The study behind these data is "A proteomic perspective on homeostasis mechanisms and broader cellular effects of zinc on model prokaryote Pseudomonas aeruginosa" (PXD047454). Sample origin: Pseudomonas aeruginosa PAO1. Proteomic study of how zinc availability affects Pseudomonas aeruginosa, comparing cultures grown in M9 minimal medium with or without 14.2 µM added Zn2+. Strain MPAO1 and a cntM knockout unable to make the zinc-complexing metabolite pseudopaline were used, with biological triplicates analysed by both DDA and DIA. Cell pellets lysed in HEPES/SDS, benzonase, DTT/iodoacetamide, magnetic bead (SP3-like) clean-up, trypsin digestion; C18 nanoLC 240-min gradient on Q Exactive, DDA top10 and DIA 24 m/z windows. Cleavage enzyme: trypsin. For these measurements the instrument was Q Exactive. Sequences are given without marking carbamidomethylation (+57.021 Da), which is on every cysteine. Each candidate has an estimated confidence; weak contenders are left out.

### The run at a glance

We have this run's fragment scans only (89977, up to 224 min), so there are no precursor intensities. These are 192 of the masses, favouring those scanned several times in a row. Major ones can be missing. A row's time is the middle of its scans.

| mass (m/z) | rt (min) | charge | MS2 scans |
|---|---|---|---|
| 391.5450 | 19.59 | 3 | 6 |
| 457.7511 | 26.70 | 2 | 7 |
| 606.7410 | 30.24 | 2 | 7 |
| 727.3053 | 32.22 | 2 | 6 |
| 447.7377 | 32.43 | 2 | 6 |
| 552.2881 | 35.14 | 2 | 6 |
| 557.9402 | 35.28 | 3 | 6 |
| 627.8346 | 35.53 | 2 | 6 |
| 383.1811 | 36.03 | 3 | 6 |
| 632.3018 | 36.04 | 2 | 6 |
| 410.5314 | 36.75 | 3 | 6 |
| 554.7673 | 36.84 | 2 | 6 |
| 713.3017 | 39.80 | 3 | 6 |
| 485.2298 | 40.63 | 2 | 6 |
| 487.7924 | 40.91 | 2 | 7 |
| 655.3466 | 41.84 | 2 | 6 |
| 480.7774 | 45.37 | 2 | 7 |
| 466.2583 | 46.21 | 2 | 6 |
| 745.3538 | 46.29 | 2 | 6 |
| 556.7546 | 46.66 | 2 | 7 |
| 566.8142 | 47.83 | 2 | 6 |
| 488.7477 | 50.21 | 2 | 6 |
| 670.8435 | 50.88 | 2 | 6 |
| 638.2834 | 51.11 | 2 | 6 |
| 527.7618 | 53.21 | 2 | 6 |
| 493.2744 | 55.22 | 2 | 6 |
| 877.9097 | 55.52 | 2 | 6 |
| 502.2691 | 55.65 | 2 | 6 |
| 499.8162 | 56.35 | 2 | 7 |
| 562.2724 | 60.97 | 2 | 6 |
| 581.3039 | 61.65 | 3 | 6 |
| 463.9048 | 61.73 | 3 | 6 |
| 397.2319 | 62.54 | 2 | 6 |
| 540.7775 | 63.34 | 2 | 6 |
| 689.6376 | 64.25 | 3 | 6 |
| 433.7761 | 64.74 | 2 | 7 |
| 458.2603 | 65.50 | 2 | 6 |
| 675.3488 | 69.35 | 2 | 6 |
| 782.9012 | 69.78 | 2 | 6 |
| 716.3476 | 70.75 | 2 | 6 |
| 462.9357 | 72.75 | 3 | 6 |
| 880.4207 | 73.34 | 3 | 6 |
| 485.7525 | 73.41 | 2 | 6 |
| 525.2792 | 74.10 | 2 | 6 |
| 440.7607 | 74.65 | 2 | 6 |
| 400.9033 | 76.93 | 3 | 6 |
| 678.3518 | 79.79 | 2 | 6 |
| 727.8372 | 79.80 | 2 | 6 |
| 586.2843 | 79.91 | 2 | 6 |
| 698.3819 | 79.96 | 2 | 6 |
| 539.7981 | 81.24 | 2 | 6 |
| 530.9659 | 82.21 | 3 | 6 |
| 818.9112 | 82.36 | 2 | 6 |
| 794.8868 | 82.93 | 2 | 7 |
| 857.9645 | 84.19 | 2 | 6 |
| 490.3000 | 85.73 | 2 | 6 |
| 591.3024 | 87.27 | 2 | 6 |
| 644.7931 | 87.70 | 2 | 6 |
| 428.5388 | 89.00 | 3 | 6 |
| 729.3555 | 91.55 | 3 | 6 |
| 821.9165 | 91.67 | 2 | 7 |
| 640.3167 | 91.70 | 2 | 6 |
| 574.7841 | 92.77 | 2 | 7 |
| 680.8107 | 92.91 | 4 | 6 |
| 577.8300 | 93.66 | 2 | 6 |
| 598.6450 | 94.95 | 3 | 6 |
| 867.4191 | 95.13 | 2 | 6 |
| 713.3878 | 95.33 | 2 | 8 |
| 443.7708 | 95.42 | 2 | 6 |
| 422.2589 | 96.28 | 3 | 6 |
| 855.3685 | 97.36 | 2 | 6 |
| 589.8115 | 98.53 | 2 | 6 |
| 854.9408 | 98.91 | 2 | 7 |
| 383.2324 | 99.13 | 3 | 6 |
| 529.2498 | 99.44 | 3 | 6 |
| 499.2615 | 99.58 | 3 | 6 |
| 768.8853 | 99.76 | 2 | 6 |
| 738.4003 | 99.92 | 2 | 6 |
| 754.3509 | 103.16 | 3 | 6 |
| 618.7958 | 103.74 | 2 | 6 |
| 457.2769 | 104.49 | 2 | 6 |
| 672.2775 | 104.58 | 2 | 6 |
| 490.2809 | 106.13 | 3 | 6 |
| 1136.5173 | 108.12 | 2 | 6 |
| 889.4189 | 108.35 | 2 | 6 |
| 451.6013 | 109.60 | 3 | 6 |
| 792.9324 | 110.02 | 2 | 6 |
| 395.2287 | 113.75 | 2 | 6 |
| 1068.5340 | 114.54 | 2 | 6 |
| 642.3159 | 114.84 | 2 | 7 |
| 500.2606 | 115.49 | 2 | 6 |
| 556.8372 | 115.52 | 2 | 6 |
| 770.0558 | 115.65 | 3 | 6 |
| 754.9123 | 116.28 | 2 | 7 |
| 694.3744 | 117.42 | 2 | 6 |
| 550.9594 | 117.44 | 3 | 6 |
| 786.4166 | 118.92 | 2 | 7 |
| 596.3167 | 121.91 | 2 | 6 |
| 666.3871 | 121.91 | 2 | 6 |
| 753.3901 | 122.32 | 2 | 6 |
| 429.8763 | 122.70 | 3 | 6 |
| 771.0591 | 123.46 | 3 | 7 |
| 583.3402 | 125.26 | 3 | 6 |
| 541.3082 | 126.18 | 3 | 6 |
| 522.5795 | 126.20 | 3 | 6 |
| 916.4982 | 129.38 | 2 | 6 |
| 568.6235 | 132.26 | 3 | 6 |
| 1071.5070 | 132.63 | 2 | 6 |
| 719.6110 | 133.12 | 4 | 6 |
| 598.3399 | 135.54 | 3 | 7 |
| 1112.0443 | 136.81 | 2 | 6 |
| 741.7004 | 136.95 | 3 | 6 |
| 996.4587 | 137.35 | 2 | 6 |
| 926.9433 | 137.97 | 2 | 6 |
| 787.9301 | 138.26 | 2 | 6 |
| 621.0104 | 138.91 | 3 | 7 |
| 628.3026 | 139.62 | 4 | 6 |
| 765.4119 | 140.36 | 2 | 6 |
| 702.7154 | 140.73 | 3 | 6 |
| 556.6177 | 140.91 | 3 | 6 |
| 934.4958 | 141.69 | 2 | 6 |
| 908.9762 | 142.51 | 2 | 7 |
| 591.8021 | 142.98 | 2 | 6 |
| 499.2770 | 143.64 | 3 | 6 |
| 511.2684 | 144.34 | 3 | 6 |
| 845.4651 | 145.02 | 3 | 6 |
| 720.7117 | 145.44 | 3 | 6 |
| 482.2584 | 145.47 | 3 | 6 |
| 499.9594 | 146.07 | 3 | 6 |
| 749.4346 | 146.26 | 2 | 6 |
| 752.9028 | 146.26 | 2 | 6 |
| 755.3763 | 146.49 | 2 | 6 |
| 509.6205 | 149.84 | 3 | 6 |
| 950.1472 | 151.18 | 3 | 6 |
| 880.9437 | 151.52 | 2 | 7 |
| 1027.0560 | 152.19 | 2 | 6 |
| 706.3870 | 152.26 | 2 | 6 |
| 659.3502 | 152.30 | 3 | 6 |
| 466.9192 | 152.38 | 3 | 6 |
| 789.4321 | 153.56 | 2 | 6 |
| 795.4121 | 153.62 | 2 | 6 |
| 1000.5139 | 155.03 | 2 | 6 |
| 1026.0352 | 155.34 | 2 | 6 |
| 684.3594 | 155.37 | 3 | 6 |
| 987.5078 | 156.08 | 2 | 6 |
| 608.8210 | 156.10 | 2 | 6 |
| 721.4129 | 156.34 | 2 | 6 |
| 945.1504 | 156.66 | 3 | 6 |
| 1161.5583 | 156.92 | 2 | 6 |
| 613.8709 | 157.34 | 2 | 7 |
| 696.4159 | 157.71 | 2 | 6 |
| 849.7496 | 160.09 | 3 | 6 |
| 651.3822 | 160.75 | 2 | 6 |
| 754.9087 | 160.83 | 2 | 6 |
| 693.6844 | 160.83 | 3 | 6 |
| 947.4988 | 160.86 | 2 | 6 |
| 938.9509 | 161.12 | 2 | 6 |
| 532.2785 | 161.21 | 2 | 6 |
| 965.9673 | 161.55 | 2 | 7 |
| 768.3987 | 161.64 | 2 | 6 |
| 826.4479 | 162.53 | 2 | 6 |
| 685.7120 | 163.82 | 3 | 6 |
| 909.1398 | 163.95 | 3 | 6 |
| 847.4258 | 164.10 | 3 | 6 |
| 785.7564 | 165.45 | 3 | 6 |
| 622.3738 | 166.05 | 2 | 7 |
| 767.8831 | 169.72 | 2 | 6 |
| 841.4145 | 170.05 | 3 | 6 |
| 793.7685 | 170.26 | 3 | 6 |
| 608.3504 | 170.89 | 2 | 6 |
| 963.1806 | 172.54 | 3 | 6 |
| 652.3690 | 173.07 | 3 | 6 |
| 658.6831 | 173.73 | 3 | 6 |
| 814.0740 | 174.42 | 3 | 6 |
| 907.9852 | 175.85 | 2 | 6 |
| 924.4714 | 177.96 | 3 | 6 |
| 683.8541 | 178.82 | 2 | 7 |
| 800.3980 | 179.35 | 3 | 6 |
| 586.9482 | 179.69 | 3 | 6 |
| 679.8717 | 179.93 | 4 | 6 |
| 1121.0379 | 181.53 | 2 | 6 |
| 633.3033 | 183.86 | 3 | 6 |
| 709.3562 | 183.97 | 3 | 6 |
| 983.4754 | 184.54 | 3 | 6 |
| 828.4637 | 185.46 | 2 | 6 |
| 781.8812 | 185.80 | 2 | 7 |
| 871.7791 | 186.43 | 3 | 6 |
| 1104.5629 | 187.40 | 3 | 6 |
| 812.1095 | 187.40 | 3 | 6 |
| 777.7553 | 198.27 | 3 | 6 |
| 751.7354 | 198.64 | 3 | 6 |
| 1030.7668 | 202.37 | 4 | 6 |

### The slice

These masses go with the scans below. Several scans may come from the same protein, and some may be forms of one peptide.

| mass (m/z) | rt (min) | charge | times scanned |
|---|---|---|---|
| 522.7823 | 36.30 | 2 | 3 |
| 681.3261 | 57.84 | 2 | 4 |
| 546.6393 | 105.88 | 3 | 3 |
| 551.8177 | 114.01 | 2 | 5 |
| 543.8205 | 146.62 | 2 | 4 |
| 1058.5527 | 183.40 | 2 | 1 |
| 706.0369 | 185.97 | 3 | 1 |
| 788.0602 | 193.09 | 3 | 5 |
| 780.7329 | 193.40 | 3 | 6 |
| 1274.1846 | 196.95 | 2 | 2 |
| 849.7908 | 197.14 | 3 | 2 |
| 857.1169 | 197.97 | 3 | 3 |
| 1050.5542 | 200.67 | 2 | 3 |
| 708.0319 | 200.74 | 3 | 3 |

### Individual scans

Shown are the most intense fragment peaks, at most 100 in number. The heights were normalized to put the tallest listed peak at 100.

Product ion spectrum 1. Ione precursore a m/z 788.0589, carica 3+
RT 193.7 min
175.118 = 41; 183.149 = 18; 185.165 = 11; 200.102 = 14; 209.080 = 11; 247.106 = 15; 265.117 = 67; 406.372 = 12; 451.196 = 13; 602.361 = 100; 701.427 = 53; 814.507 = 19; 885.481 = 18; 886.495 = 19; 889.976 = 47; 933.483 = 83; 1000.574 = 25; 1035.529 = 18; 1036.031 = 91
Ions assigned: 175.118 y1, 265.117 a2, 602.361 y6, 701.427 y7, 814.507 y8, 889.976 y17(2+), 933.483 y18(2+), 1000.574 y10, 1035.529 y20(2+)
Assignment: EYGFSGFPVVEQGELVGIVTGR and a sodium ion in place of a proton (+21.982 Da), position not fixed by the fragments, probability 40%

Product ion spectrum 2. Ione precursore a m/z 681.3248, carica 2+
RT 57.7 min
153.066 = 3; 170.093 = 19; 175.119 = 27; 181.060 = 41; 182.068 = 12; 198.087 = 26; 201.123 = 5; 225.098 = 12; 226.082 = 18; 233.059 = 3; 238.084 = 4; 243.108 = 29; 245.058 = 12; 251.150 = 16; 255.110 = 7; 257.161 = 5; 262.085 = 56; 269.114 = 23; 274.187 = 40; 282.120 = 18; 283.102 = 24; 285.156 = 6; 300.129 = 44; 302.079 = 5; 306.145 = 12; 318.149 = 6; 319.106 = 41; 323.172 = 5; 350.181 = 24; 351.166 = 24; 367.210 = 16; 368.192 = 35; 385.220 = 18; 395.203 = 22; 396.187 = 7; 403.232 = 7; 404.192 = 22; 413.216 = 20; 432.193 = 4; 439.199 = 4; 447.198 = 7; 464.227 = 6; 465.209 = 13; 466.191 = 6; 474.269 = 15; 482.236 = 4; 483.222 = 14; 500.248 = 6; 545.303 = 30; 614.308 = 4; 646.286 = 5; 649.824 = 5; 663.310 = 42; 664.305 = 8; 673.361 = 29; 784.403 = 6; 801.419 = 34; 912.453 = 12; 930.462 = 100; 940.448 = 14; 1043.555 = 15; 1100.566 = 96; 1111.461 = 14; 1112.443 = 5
Ions assigned: 175.119 y1, 198.087 b2-64, 245.058 b2-17, 255.110 b3-64, 257.161 y2-17, 262.085 b2, 274.187 y2, 302.079 b3-17, 318.149 internal M(ox)GI, 319.106 b3, 368.192 b4-64, 385.220 y3-18, 403.232 y3, 432.193 b4, 474.269 y4, 545.303 y5, 673.361 y6, 801.419 y7, 912.453 y8-18, 930.462 y8, 1043.555 y9, 1100.566 y10
Assignment: NM(ox)GIEQQAAEVR, probability 99%

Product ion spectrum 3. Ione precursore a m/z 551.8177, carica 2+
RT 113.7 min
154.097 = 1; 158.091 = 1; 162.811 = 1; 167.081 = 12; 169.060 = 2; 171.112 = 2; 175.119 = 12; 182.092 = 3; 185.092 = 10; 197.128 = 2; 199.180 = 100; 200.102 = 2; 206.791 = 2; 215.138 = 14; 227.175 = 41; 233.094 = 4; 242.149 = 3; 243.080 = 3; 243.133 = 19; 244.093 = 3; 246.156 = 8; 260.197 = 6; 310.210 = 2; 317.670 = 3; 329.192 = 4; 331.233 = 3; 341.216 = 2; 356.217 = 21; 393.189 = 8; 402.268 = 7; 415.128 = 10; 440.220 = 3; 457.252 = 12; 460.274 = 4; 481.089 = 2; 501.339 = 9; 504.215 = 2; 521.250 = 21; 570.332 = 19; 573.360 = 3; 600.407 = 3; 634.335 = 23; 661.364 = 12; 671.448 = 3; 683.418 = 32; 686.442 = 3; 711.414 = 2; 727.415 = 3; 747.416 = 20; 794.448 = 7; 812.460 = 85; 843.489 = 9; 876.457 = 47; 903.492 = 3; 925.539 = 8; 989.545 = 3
Ions assigned: 158.091 y1-17, 175.119 y1, 199.180 a2, 215.138 internal IE-28, 227.175 b2, 242.149 internal LQ, 243.133 internal IE, 246.156 y2, 317.670 y5(2+), 329.192 y3-64, 356.217 b3, 393.189 y3, 457.252 y4-64, 521.250 y4, 570.332 y5-64, 634.335 y5, 683.418 y6-64, 747.416 y6, 812.460 y7-64, 876.457 y7, 925.539 y8-64, 989.545 y8
Assignment: IIELLQM(ox)AR, probability 99%

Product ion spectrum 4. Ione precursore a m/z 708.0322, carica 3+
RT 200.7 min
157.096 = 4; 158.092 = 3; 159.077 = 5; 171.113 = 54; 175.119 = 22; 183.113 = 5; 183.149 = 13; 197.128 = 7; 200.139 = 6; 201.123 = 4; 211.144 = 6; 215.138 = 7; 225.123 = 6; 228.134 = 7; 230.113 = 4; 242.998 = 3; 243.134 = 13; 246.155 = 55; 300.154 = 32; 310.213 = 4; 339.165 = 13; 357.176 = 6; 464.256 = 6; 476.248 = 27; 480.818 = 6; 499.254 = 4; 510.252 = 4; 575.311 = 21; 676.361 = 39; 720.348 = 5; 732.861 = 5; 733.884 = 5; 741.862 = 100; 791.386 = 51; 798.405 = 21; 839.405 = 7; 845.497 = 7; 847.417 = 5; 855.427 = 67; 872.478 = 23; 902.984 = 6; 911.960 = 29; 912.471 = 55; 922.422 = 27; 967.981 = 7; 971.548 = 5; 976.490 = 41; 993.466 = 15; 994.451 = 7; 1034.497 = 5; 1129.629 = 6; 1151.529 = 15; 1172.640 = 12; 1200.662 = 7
Ions assigned: nothing assigned
Assignment: no peptide assigned

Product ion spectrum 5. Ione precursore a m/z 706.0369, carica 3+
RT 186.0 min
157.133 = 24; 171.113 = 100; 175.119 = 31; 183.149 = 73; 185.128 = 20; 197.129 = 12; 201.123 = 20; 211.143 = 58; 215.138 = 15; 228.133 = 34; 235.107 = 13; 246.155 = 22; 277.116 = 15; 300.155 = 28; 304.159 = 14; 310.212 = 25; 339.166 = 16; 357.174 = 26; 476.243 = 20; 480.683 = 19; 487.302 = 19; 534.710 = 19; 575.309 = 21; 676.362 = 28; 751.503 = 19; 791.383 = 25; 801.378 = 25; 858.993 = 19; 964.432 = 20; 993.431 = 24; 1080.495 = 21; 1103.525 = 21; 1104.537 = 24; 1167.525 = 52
Ions assigned: 171.113 b2, 175.119 y1, 246.155 y2, 300.155 b3, 310.212 internal PLV, 339.166 internal ELN-18, 357.174 internal ELN, 476.243 y4, 575.309 y5, 676.362 y6, 791.383 y7, 1080.495 y10, 1103.525 y11-64, 1104.537 y11-64+i, 1167.525 y11
Assignment: GIELNIPLVSAAM(ox)DTVTEAR, probability 99%

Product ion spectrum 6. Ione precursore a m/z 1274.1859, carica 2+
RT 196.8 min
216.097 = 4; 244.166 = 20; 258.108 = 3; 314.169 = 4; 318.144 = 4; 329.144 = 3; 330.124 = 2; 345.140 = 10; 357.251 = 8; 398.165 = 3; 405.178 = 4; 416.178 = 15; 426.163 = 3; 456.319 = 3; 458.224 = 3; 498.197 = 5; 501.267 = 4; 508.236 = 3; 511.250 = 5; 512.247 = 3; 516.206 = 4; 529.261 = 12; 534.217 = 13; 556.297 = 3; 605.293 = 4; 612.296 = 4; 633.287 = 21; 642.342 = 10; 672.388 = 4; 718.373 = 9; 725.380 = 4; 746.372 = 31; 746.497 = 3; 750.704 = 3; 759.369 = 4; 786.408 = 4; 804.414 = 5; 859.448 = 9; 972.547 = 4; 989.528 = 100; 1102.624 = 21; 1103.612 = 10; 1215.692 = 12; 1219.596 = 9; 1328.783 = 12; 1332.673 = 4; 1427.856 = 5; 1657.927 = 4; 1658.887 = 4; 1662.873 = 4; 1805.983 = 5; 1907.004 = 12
Ions assigned: 216.097 internal SQ, 244.166 y2, 258.108 internal QE, 314.169 internal EAL, 318.144 internal PGY, 329.144 internal QEA, 345.140 internal SQE, 357.251 y3, 405.178 internal PGYS, 416.178 internal SQEA, 456.319 y4, 458.224 b4, 501.267 a5, 511.250 b5-18, 529.261 b5, 534.217 internal PGYSE, 633.287 internal PGYSEV, 642.342 b6, 672.388 y6, 725.380 b7-18, 989.528 y9, 1102.624 y10, 1215.692 y11, 1219.596 b11, 1328.783 y12, 1332.673 b12, 1427.856 y13, 1657.927 y15
Assignment: ISQEALTFDDVLLIPGYSEVLPK, probability 99%

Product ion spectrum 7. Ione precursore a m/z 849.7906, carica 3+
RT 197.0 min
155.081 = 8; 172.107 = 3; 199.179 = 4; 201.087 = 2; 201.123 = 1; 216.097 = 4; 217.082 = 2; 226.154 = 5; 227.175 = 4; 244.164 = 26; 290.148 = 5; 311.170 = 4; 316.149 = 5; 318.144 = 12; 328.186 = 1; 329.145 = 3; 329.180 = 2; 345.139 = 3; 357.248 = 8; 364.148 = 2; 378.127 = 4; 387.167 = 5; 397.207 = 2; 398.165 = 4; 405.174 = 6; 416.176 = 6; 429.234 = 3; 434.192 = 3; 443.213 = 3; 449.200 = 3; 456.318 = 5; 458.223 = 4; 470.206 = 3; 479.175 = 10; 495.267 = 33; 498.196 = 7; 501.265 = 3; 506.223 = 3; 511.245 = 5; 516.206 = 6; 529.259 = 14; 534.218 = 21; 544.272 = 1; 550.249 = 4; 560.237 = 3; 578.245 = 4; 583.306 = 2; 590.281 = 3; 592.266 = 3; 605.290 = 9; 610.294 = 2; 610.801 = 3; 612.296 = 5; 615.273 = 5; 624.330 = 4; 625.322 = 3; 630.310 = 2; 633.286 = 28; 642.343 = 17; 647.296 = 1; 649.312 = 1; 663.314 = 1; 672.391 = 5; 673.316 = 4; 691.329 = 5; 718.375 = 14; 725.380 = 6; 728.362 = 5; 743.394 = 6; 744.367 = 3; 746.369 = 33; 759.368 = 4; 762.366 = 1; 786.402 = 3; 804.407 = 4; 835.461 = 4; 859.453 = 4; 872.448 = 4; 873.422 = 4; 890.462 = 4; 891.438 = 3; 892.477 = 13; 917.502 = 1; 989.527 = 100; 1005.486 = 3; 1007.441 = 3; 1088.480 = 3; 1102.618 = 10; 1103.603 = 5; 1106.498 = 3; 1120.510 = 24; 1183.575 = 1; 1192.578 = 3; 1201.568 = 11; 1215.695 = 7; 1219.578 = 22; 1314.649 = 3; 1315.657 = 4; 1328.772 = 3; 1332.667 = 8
The same neutral mass as scan 6, in a different charge state and at about the same time. Shared peaks include scan 6's y2, y3, y4, y6, y9, y10, y11 and y12.
Ions assigned: 155.081 internal PG, 199.179 internal LL-28, 201.087 internal EA, 201.123 b2, 216.097 internal SQ, 217.082 internal SE, 226.154 y2-18, 227.175 internal LL, 244.164 y2, 311.170 b3-18, 316.149 internal SEV, 318.144 internal PGY, 328.186 y6-17(2+), 329.145 internal QEA, 329.180 b3, 345.139 internal SQE, 357.248 y3, 364.148 internal TFD, 378.127 internal FDD, 405.174 internal PGYS, 416.176 internal SQEA, 429.234 internal SEVL, 443.213 internal DDVL, 456.318 y4, 458.223 b4, 479.175 internal TFDD, 495.267 y9(2+), 501.265 a5, 511.245 b5-18, 529.259 b5, 534.218 internal PGYSE, 624.330 b6-18, 625.322 b6-17, 633.286 internal PGYSEV, 642.343 b6, 672.391 y6, 725.380 b7-18, 743.394 b7, 835.461 y7, 872.448 b8-18, 873.422 b8-17, 890.462 b8, 892.477 y8, 989.527 y9, 1005.486 b9, 1102.618 y10, 1120.510 b10, 1201.568 b11-18, 1215.695 y11, 1219.578 b11, 1314.649 b12-18, 1315.657 b12-18+i, 1328.772 y12, 1332.667 b12
Assignment: ISQEALTFDDVLLIPGYSEVLPK, probability 99%

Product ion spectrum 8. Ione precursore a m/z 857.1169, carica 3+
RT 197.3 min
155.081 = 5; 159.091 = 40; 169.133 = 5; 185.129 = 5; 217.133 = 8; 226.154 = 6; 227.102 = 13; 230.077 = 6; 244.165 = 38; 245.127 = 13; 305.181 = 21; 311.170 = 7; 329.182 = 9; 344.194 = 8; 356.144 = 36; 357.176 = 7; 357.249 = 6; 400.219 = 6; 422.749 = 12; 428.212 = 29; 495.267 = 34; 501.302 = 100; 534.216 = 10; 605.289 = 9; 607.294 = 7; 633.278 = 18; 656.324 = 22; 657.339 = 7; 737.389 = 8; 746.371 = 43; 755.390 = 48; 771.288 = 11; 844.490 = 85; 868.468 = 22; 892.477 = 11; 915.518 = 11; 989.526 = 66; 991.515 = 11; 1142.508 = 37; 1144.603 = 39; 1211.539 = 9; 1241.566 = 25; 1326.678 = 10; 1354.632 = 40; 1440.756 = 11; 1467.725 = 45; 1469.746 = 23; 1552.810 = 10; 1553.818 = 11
Ions assigned: 226.154 y2-18, 244.165 y2, 311.170 b3-18, 329.182 b3, 357.249 y3, 495.267 y9(2+), 534.216 b5-17, 892.477 y8, 989.526 y9, 1142.508 b10, 1241.566 b11, 1354.632 b12, 1467.725 b13
Assignment: ISQEALTFDDVLLIPGYSEVLPK with a sodium ion in place of a proton (+21.982 Da) (unlocalised), probability 40%

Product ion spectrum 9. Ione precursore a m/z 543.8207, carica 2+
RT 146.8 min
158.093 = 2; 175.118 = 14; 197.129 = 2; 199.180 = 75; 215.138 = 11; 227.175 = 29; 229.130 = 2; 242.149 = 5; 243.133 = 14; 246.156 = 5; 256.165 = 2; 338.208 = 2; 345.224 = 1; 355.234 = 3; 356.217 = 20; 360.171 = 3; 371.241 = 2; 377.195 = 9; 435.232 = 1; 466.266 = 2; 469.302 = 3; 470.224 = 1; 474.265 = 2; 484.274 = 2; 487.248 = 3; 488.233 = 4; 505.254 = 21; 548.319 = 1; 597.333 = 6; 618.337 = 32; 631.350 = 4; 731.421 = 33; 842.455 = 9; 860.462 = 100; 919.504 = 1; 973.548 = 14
Relative to scan 3, the neutral mass is about 15.99 Da lighter. The peaks in common include scan 3's b2, b3, y1 and y2. Shifted by that mass: scan 3's y3 to 377.195, y4 to 505.254, y5 to 618.337, y6 to 731.421, y7 to 860.462.
Ions assigned: 158.093 y1-17, 175.118 y1, 199.180 a2, 215.138 internal IE-28, 227.175 b2, 229.130 y2-17, 242.149 internal LQ, 243.133 internal IE, 246.156 y2, 338.208 b3-18, 355.234 internal LLQ, 356.217 b3, 360.171 y3-17, 377.195 y3, 469.302 b4, 484.274 internal ELLQ, 505.254 y4, 618.337 y5, 731.421 y6, 842.455 y7-18, 860.462 y7, 973.548 y8
Assignment: IIELLQMAR, probability 99%

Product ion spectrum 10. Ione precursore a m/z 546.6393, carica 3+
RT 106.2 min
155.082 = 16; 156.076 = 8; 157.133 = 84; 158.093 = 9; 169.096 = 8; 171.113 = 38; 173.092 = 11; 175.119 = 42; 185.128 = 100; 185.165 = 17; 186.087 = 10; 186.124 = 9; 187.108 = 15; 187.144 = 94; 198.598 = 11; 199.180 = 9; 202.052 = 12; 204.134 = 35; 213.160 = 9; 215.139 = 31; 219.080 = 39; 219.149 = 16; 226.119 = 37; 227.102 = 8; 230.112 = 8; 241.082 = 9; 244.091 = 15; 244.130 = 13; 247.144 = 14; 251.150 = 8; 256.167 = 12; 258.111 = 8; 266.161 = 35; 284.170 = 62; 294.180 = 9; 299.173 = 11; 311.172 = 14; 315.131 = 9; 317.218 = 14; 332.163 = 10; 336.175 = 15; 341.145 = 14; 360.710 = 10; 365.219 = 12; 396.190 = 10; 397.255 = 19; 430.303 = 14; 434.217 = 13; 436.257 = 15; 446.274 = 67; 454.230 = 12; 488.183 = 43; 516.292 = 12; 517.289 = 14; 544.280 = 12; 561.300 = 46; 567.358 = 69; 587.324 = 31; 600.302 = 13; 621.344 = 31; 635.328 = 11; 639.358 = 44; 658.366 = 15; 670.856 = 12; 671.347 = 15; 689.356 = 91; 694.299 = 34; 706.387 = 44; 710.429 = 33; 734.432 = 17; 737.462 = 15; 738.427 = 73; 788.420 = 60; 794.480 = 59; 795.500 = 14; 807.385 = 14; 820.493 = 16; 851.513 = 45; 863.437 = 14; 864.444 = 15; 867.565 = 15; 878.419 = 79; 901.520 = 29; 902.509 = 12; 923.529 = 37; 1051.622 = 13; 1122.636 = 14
Ions assigned: 157.133 a2, 185.128 b2, 244.091 internal EGG, 256.167 internal AIA, 266.161 y2-18, 284.170 y2, 315.131 internal QEG, 332.163 internal IAM(ox), 397.255 y3, 516.292 b5, 517.289 y10-18(2+), 567.358 y5, 587.324 b6, 635.328 y12(2+), 670.856 y13(2+), 737.462 y7, 794.480 y8, 923.529 y9, 1122.636 y11
Assignment: LAIAM(ox)AQEGGIGIIHK, probability 99%

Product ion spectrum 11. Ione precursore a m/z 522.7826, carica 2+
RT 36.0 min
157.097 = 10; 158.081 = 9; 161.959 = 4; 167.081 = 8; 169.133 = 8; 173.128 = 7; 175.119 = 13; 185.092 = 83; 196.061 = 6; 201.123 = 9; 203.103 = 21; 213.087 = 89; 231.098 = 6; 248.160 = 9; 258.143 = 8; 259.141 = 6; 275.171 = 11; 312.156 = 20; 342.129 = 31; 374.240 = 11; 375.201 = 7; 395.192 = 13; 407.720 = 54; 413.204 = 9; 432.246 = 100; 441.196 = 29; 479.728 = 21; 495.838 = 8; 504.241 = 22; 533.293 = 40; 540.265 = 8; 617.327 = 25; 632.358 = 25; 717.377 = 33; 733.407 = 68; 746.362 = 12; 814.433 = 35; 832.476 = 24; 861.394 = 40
Ions assigned: 173.128 internal VT-28, 185.092 a2, 201.123 internal VT, 213.087 b2, 248.160 y2, 258.143 y5-18(2+), 312.156 b3, 395.192 b4-18, 413.204 b4, 432.246 y4, 533.293 y5, 632.358 y6, 733.407 y7, 832.476 y8
Assignment: DPVTVTPSTK, probability 99%
Another precursor seems to contribute: SPDEIEAER (2+), giving 175.119 y1, 375.201 y3, 504.241 y4, 617.327 y5, 861.394 y7

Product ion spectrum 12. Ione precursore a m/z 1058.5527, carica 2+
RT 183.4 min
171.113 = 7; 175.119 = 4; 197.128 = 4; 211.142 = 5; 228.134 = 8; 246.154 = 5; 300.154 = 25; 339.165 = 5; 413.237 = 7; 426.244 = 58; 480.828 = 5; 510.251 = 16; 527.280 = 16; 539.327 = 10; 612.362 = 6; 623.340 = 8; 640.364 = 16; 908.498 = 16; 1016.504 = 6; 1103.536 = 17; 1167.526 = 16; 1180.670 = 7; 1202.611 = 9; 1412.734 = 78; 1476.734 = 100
Same neutral mass as scan 5, at another charge, but 3 min earlier. Shared peaks include scan 5's b2, b3, y1, y2 and y11.
Ions assigned: 171.113 b2, 175.119 y1, 211.142 internal IP, 228.134 internal LN, 246.154 y2, 300.154 b3, 413.237 b4, 510.251 b5-17, 527.280 b5, 623.340 b6-17, 640.364 b6, 1016.504 y10-64, 1103.536 y11-64, 1167.526 y11, 1412.734 y14-64, 1476.734 y14
Assignment: GIELNIPLVSAAM(ox)DTVTEAR, probability 90%

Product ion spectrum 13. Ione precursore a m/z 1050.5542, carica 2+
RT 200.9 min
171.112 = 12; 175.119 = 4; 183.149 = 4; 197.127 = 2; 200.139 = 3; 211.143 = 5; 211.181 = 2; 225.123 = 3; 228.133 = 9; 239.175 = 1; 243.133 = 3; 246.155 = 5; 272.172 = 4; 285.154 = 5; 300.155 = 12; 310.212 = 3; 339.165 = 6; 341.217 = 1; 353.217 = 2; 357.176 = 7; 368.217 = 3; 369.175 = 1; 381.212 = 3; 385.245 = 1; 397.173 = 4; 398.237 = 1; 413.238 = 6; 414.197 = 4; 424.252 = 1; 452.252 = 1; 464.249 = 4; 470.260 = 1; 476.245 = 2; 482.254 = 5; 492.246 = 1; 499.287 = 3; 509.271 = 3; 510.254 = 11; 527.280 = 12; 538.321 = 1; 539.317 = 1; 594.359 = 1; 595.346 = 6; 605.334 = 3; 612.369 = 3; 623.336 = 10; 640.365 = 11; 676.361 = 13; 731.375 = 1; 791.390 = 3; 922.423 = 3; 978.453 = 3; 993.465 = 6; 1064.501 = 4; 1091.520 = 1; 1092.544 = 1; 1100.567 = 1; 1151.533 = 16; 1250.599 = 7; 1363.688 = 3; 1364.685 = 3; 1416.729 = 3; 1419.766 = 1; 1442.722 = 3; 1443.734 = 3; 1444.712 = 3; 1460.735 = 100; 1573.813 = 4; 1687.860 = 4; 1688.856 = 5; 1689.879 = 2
Compared with scan 5, this peptide measures about 16.00 Da lighter. The peaks in common include that scan's b2, b3, y1, y2, y4, y6 and y7. Moved by the same mass: that scan's y10 to 1064.501, y11 to 1151.533.
Ions assigned: 171.112 b2, 175.119 y1, 183.149 internal IP-28, 200.139 internal LN-28, 211.143 internal IP, 225.123 internal IE-18, 228.133 internal LN, 243.133 internal IE, 246.155 y2, 300.155 b3, 310.212 internal PLV, 339.165 internal ELN-18, 341.217 internal LNI, 357.176 internal ELN, 385.245 a4, 413.238 b4, 470.260 internal IELN, 476.245 y4, 499.287 a5, 509.271 b5-18, 510.254 b5-17, 527.280 b5, 539.317 internal PLVSAA, 612.369 a6, 623.336 b6-17, 640.365 b6, 676.361 y6, 791.390 y7, 922.423 y8, 993.465 y9, 1064.501 y10, 1151.533 y11, 1250.599 y12, 1363.688 y13, 1364.685 y13+i, 1442.722 y14-18, 1443.734 y14-18+i, 1460.735 y14, 1573.813 y15, 1687.860 y16, 1688.856 y16+i
Assignment: GIELNIPLVSAAMDTVTEAR, probability 99%

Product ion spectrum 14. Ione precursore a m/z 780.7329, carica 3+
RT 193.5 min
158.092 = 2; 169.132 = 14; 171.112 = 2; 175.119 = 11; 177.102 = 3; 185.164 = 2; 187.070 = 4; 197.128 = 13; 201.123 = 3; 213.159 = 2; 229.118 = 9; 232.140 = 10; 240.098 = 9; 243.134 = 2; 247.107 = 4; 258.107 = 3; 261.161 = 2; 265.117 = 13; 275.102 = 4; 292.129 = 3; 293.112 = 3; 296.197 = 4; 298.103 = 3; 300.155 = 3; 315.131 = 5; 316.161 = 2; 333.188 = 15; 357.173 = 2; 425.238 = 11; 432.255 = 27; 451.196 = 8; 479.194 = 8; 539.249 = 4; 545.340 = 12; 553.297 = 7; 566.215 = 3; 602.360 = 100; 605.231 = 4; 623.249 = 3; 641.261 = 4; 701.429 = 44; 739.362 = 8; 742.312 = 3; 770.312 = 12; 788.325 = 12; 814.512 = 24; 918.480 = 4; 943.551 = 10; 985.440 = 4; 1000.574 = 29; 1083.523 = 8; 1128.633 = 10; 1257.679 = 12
Ions assigned: 158.092 y1-17, 169.132 internal PV-28, 171.112 internal GI, 175.119 y1, 185.164 internal LV-28, 187.070 internal GE, 197.128 internal PV, 201.123 internal VT, 213.159 internal LV, 229.118 internal VE, 232.140 y2, 240.098 internal EQ-18, 243.134 internal EL, 258.107 internal EQ, 265.117 a2, 275.102 b2-18, 292.129 internal GFS, 293.112 b2, 296.197 internal PVV, 300.155 internal GEL, 315.131 internal EQG, 316.161 y3-17, 333.188 y3, 357.173 internal VEQ, 425.238 internal PVVE, 432.255 y4, 479.194 b4-18, 545.340 y5, 553.297 internal PVVEQ, 602.360 y6, 623.249 b6-18, 641.261 b6, 701.429 y7, 770.312 b7-18, 788.325 b7, 814.512 y8, 943.551 y9, 1000.574 y10, 1083.523 b10, 1128.633 y11, 1257.679 y12
Assignment: EYGFSGFPVVEQGELVGIVTGR, probability 99%

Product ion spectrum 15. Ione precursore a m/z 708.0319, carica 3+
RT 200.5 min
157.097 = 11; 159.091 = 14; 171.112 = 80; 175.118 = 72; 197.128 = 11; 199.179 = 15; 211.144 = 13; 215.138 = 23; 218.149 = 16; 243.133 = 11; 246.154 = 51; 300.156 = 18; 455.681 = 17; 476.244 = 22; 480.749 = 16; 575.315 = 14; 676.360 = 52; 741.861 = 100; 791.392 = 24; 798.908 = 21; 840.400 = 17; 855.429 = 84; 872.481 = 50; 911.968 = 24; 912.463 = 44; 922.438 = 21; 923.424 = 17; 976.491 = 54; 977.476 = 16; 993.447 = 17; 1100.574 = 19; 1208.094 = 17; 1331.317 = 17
Ions assigned: nothing assigned
Assignment: unknown

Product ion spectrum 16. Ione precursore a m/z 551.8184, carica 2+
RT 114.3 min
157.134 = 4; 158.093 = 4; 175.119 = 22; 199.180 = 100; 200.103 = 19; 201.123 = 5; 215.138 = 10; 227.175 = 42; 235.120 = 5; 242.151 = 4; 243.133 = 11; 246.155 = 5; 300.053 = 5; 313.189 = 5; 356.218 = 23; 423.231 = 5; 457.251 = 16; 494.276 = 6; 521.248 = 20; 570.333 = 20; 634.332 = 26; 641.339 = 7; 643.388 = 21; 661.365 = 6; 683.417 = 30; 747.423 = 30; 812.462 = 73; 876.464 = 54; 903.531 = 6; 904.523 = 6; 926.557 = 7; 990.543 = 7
Same precursor as scan 3. The peaks in common include that scan's b2, b3, y1, y2, y4, y5, y6 and y7.
Ions assigned: 158.093 y1-17, 175.119 y1, 199.180 a2, 215.138 internal IE-28, 227.175 b2, 242.151 internal LQ, 243.133 internal IE, 246.155 y2, 356.218 b3, 457.251 y4-64, 521.248 y4, 570.333 y5-64, 634.332 y5, 683.417 y6-64, 747.423 y6, 812.462 y7-64, 876.464 y7
Assignment: IIELLQM(ox)AR, probability 99%

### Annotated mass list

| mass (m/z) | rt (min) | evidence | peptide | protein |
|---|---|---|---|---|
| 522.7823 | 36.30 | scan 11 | DPVTVTPSTK | guaB |
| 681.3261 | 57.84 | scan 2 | NM(ox)GIEQQAAEVR | guaB |
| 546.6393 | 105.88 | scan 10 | LAIAM(ox)AQEGGIGIIHK | guaB |
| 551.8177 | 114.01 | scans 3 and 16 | IIELLQM(ox)AR | guaB |
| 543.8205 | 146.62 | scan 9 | IIELLQMAR | guaB |
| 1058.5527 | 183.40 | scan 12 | GIELNIPLVSAAM(ox)DTVTEAR | guaB |
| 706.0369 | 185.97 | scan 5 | GIELNIPLVSAAM(ox)DTVTEAR | guaB |
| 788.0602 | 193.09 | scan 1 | EYGFSGFPVVEQGELVGIVTGR with a sodium ion in place of a proton (+21.982 Da); the site is not settled (only a guess) | guaB, if the peptide is right |
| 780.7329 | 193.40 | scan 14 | EYGFSGFPVVEQGELVGIVTGR | guaB |
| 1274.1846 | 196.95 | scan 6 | ISQEALTFDDVLLIPGYSEVLPK | guaB |
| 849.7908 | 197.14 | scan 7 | ISQEALTFDDVLLIPGYSEVLPK | guaB |
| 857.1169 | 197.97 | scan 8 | ISQEALTFDDVLLIPGYSEVLPK plus a sodium ion in place of a proton (+21.982 Da), site not determined (only a guess) | guaB, if the peptide is right |
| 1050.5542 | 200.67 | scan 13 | GIELNIPLVSAAMDTVTEAR | guaB |
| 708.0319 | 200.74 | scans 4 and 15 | unassigned | - |

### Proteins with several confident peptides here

- Scans 2, 3, 5, 6, 7, 9, 10, 11, 12, 13, 14 and 16: 7 peptides of Inosine-5'-monophosphate dehydrogenase (guaB, Q9HXM5). These scans cover residues 4-26, 37-84 and 96-136 of its 489 residues. Scans 1 and 8 may belong here too.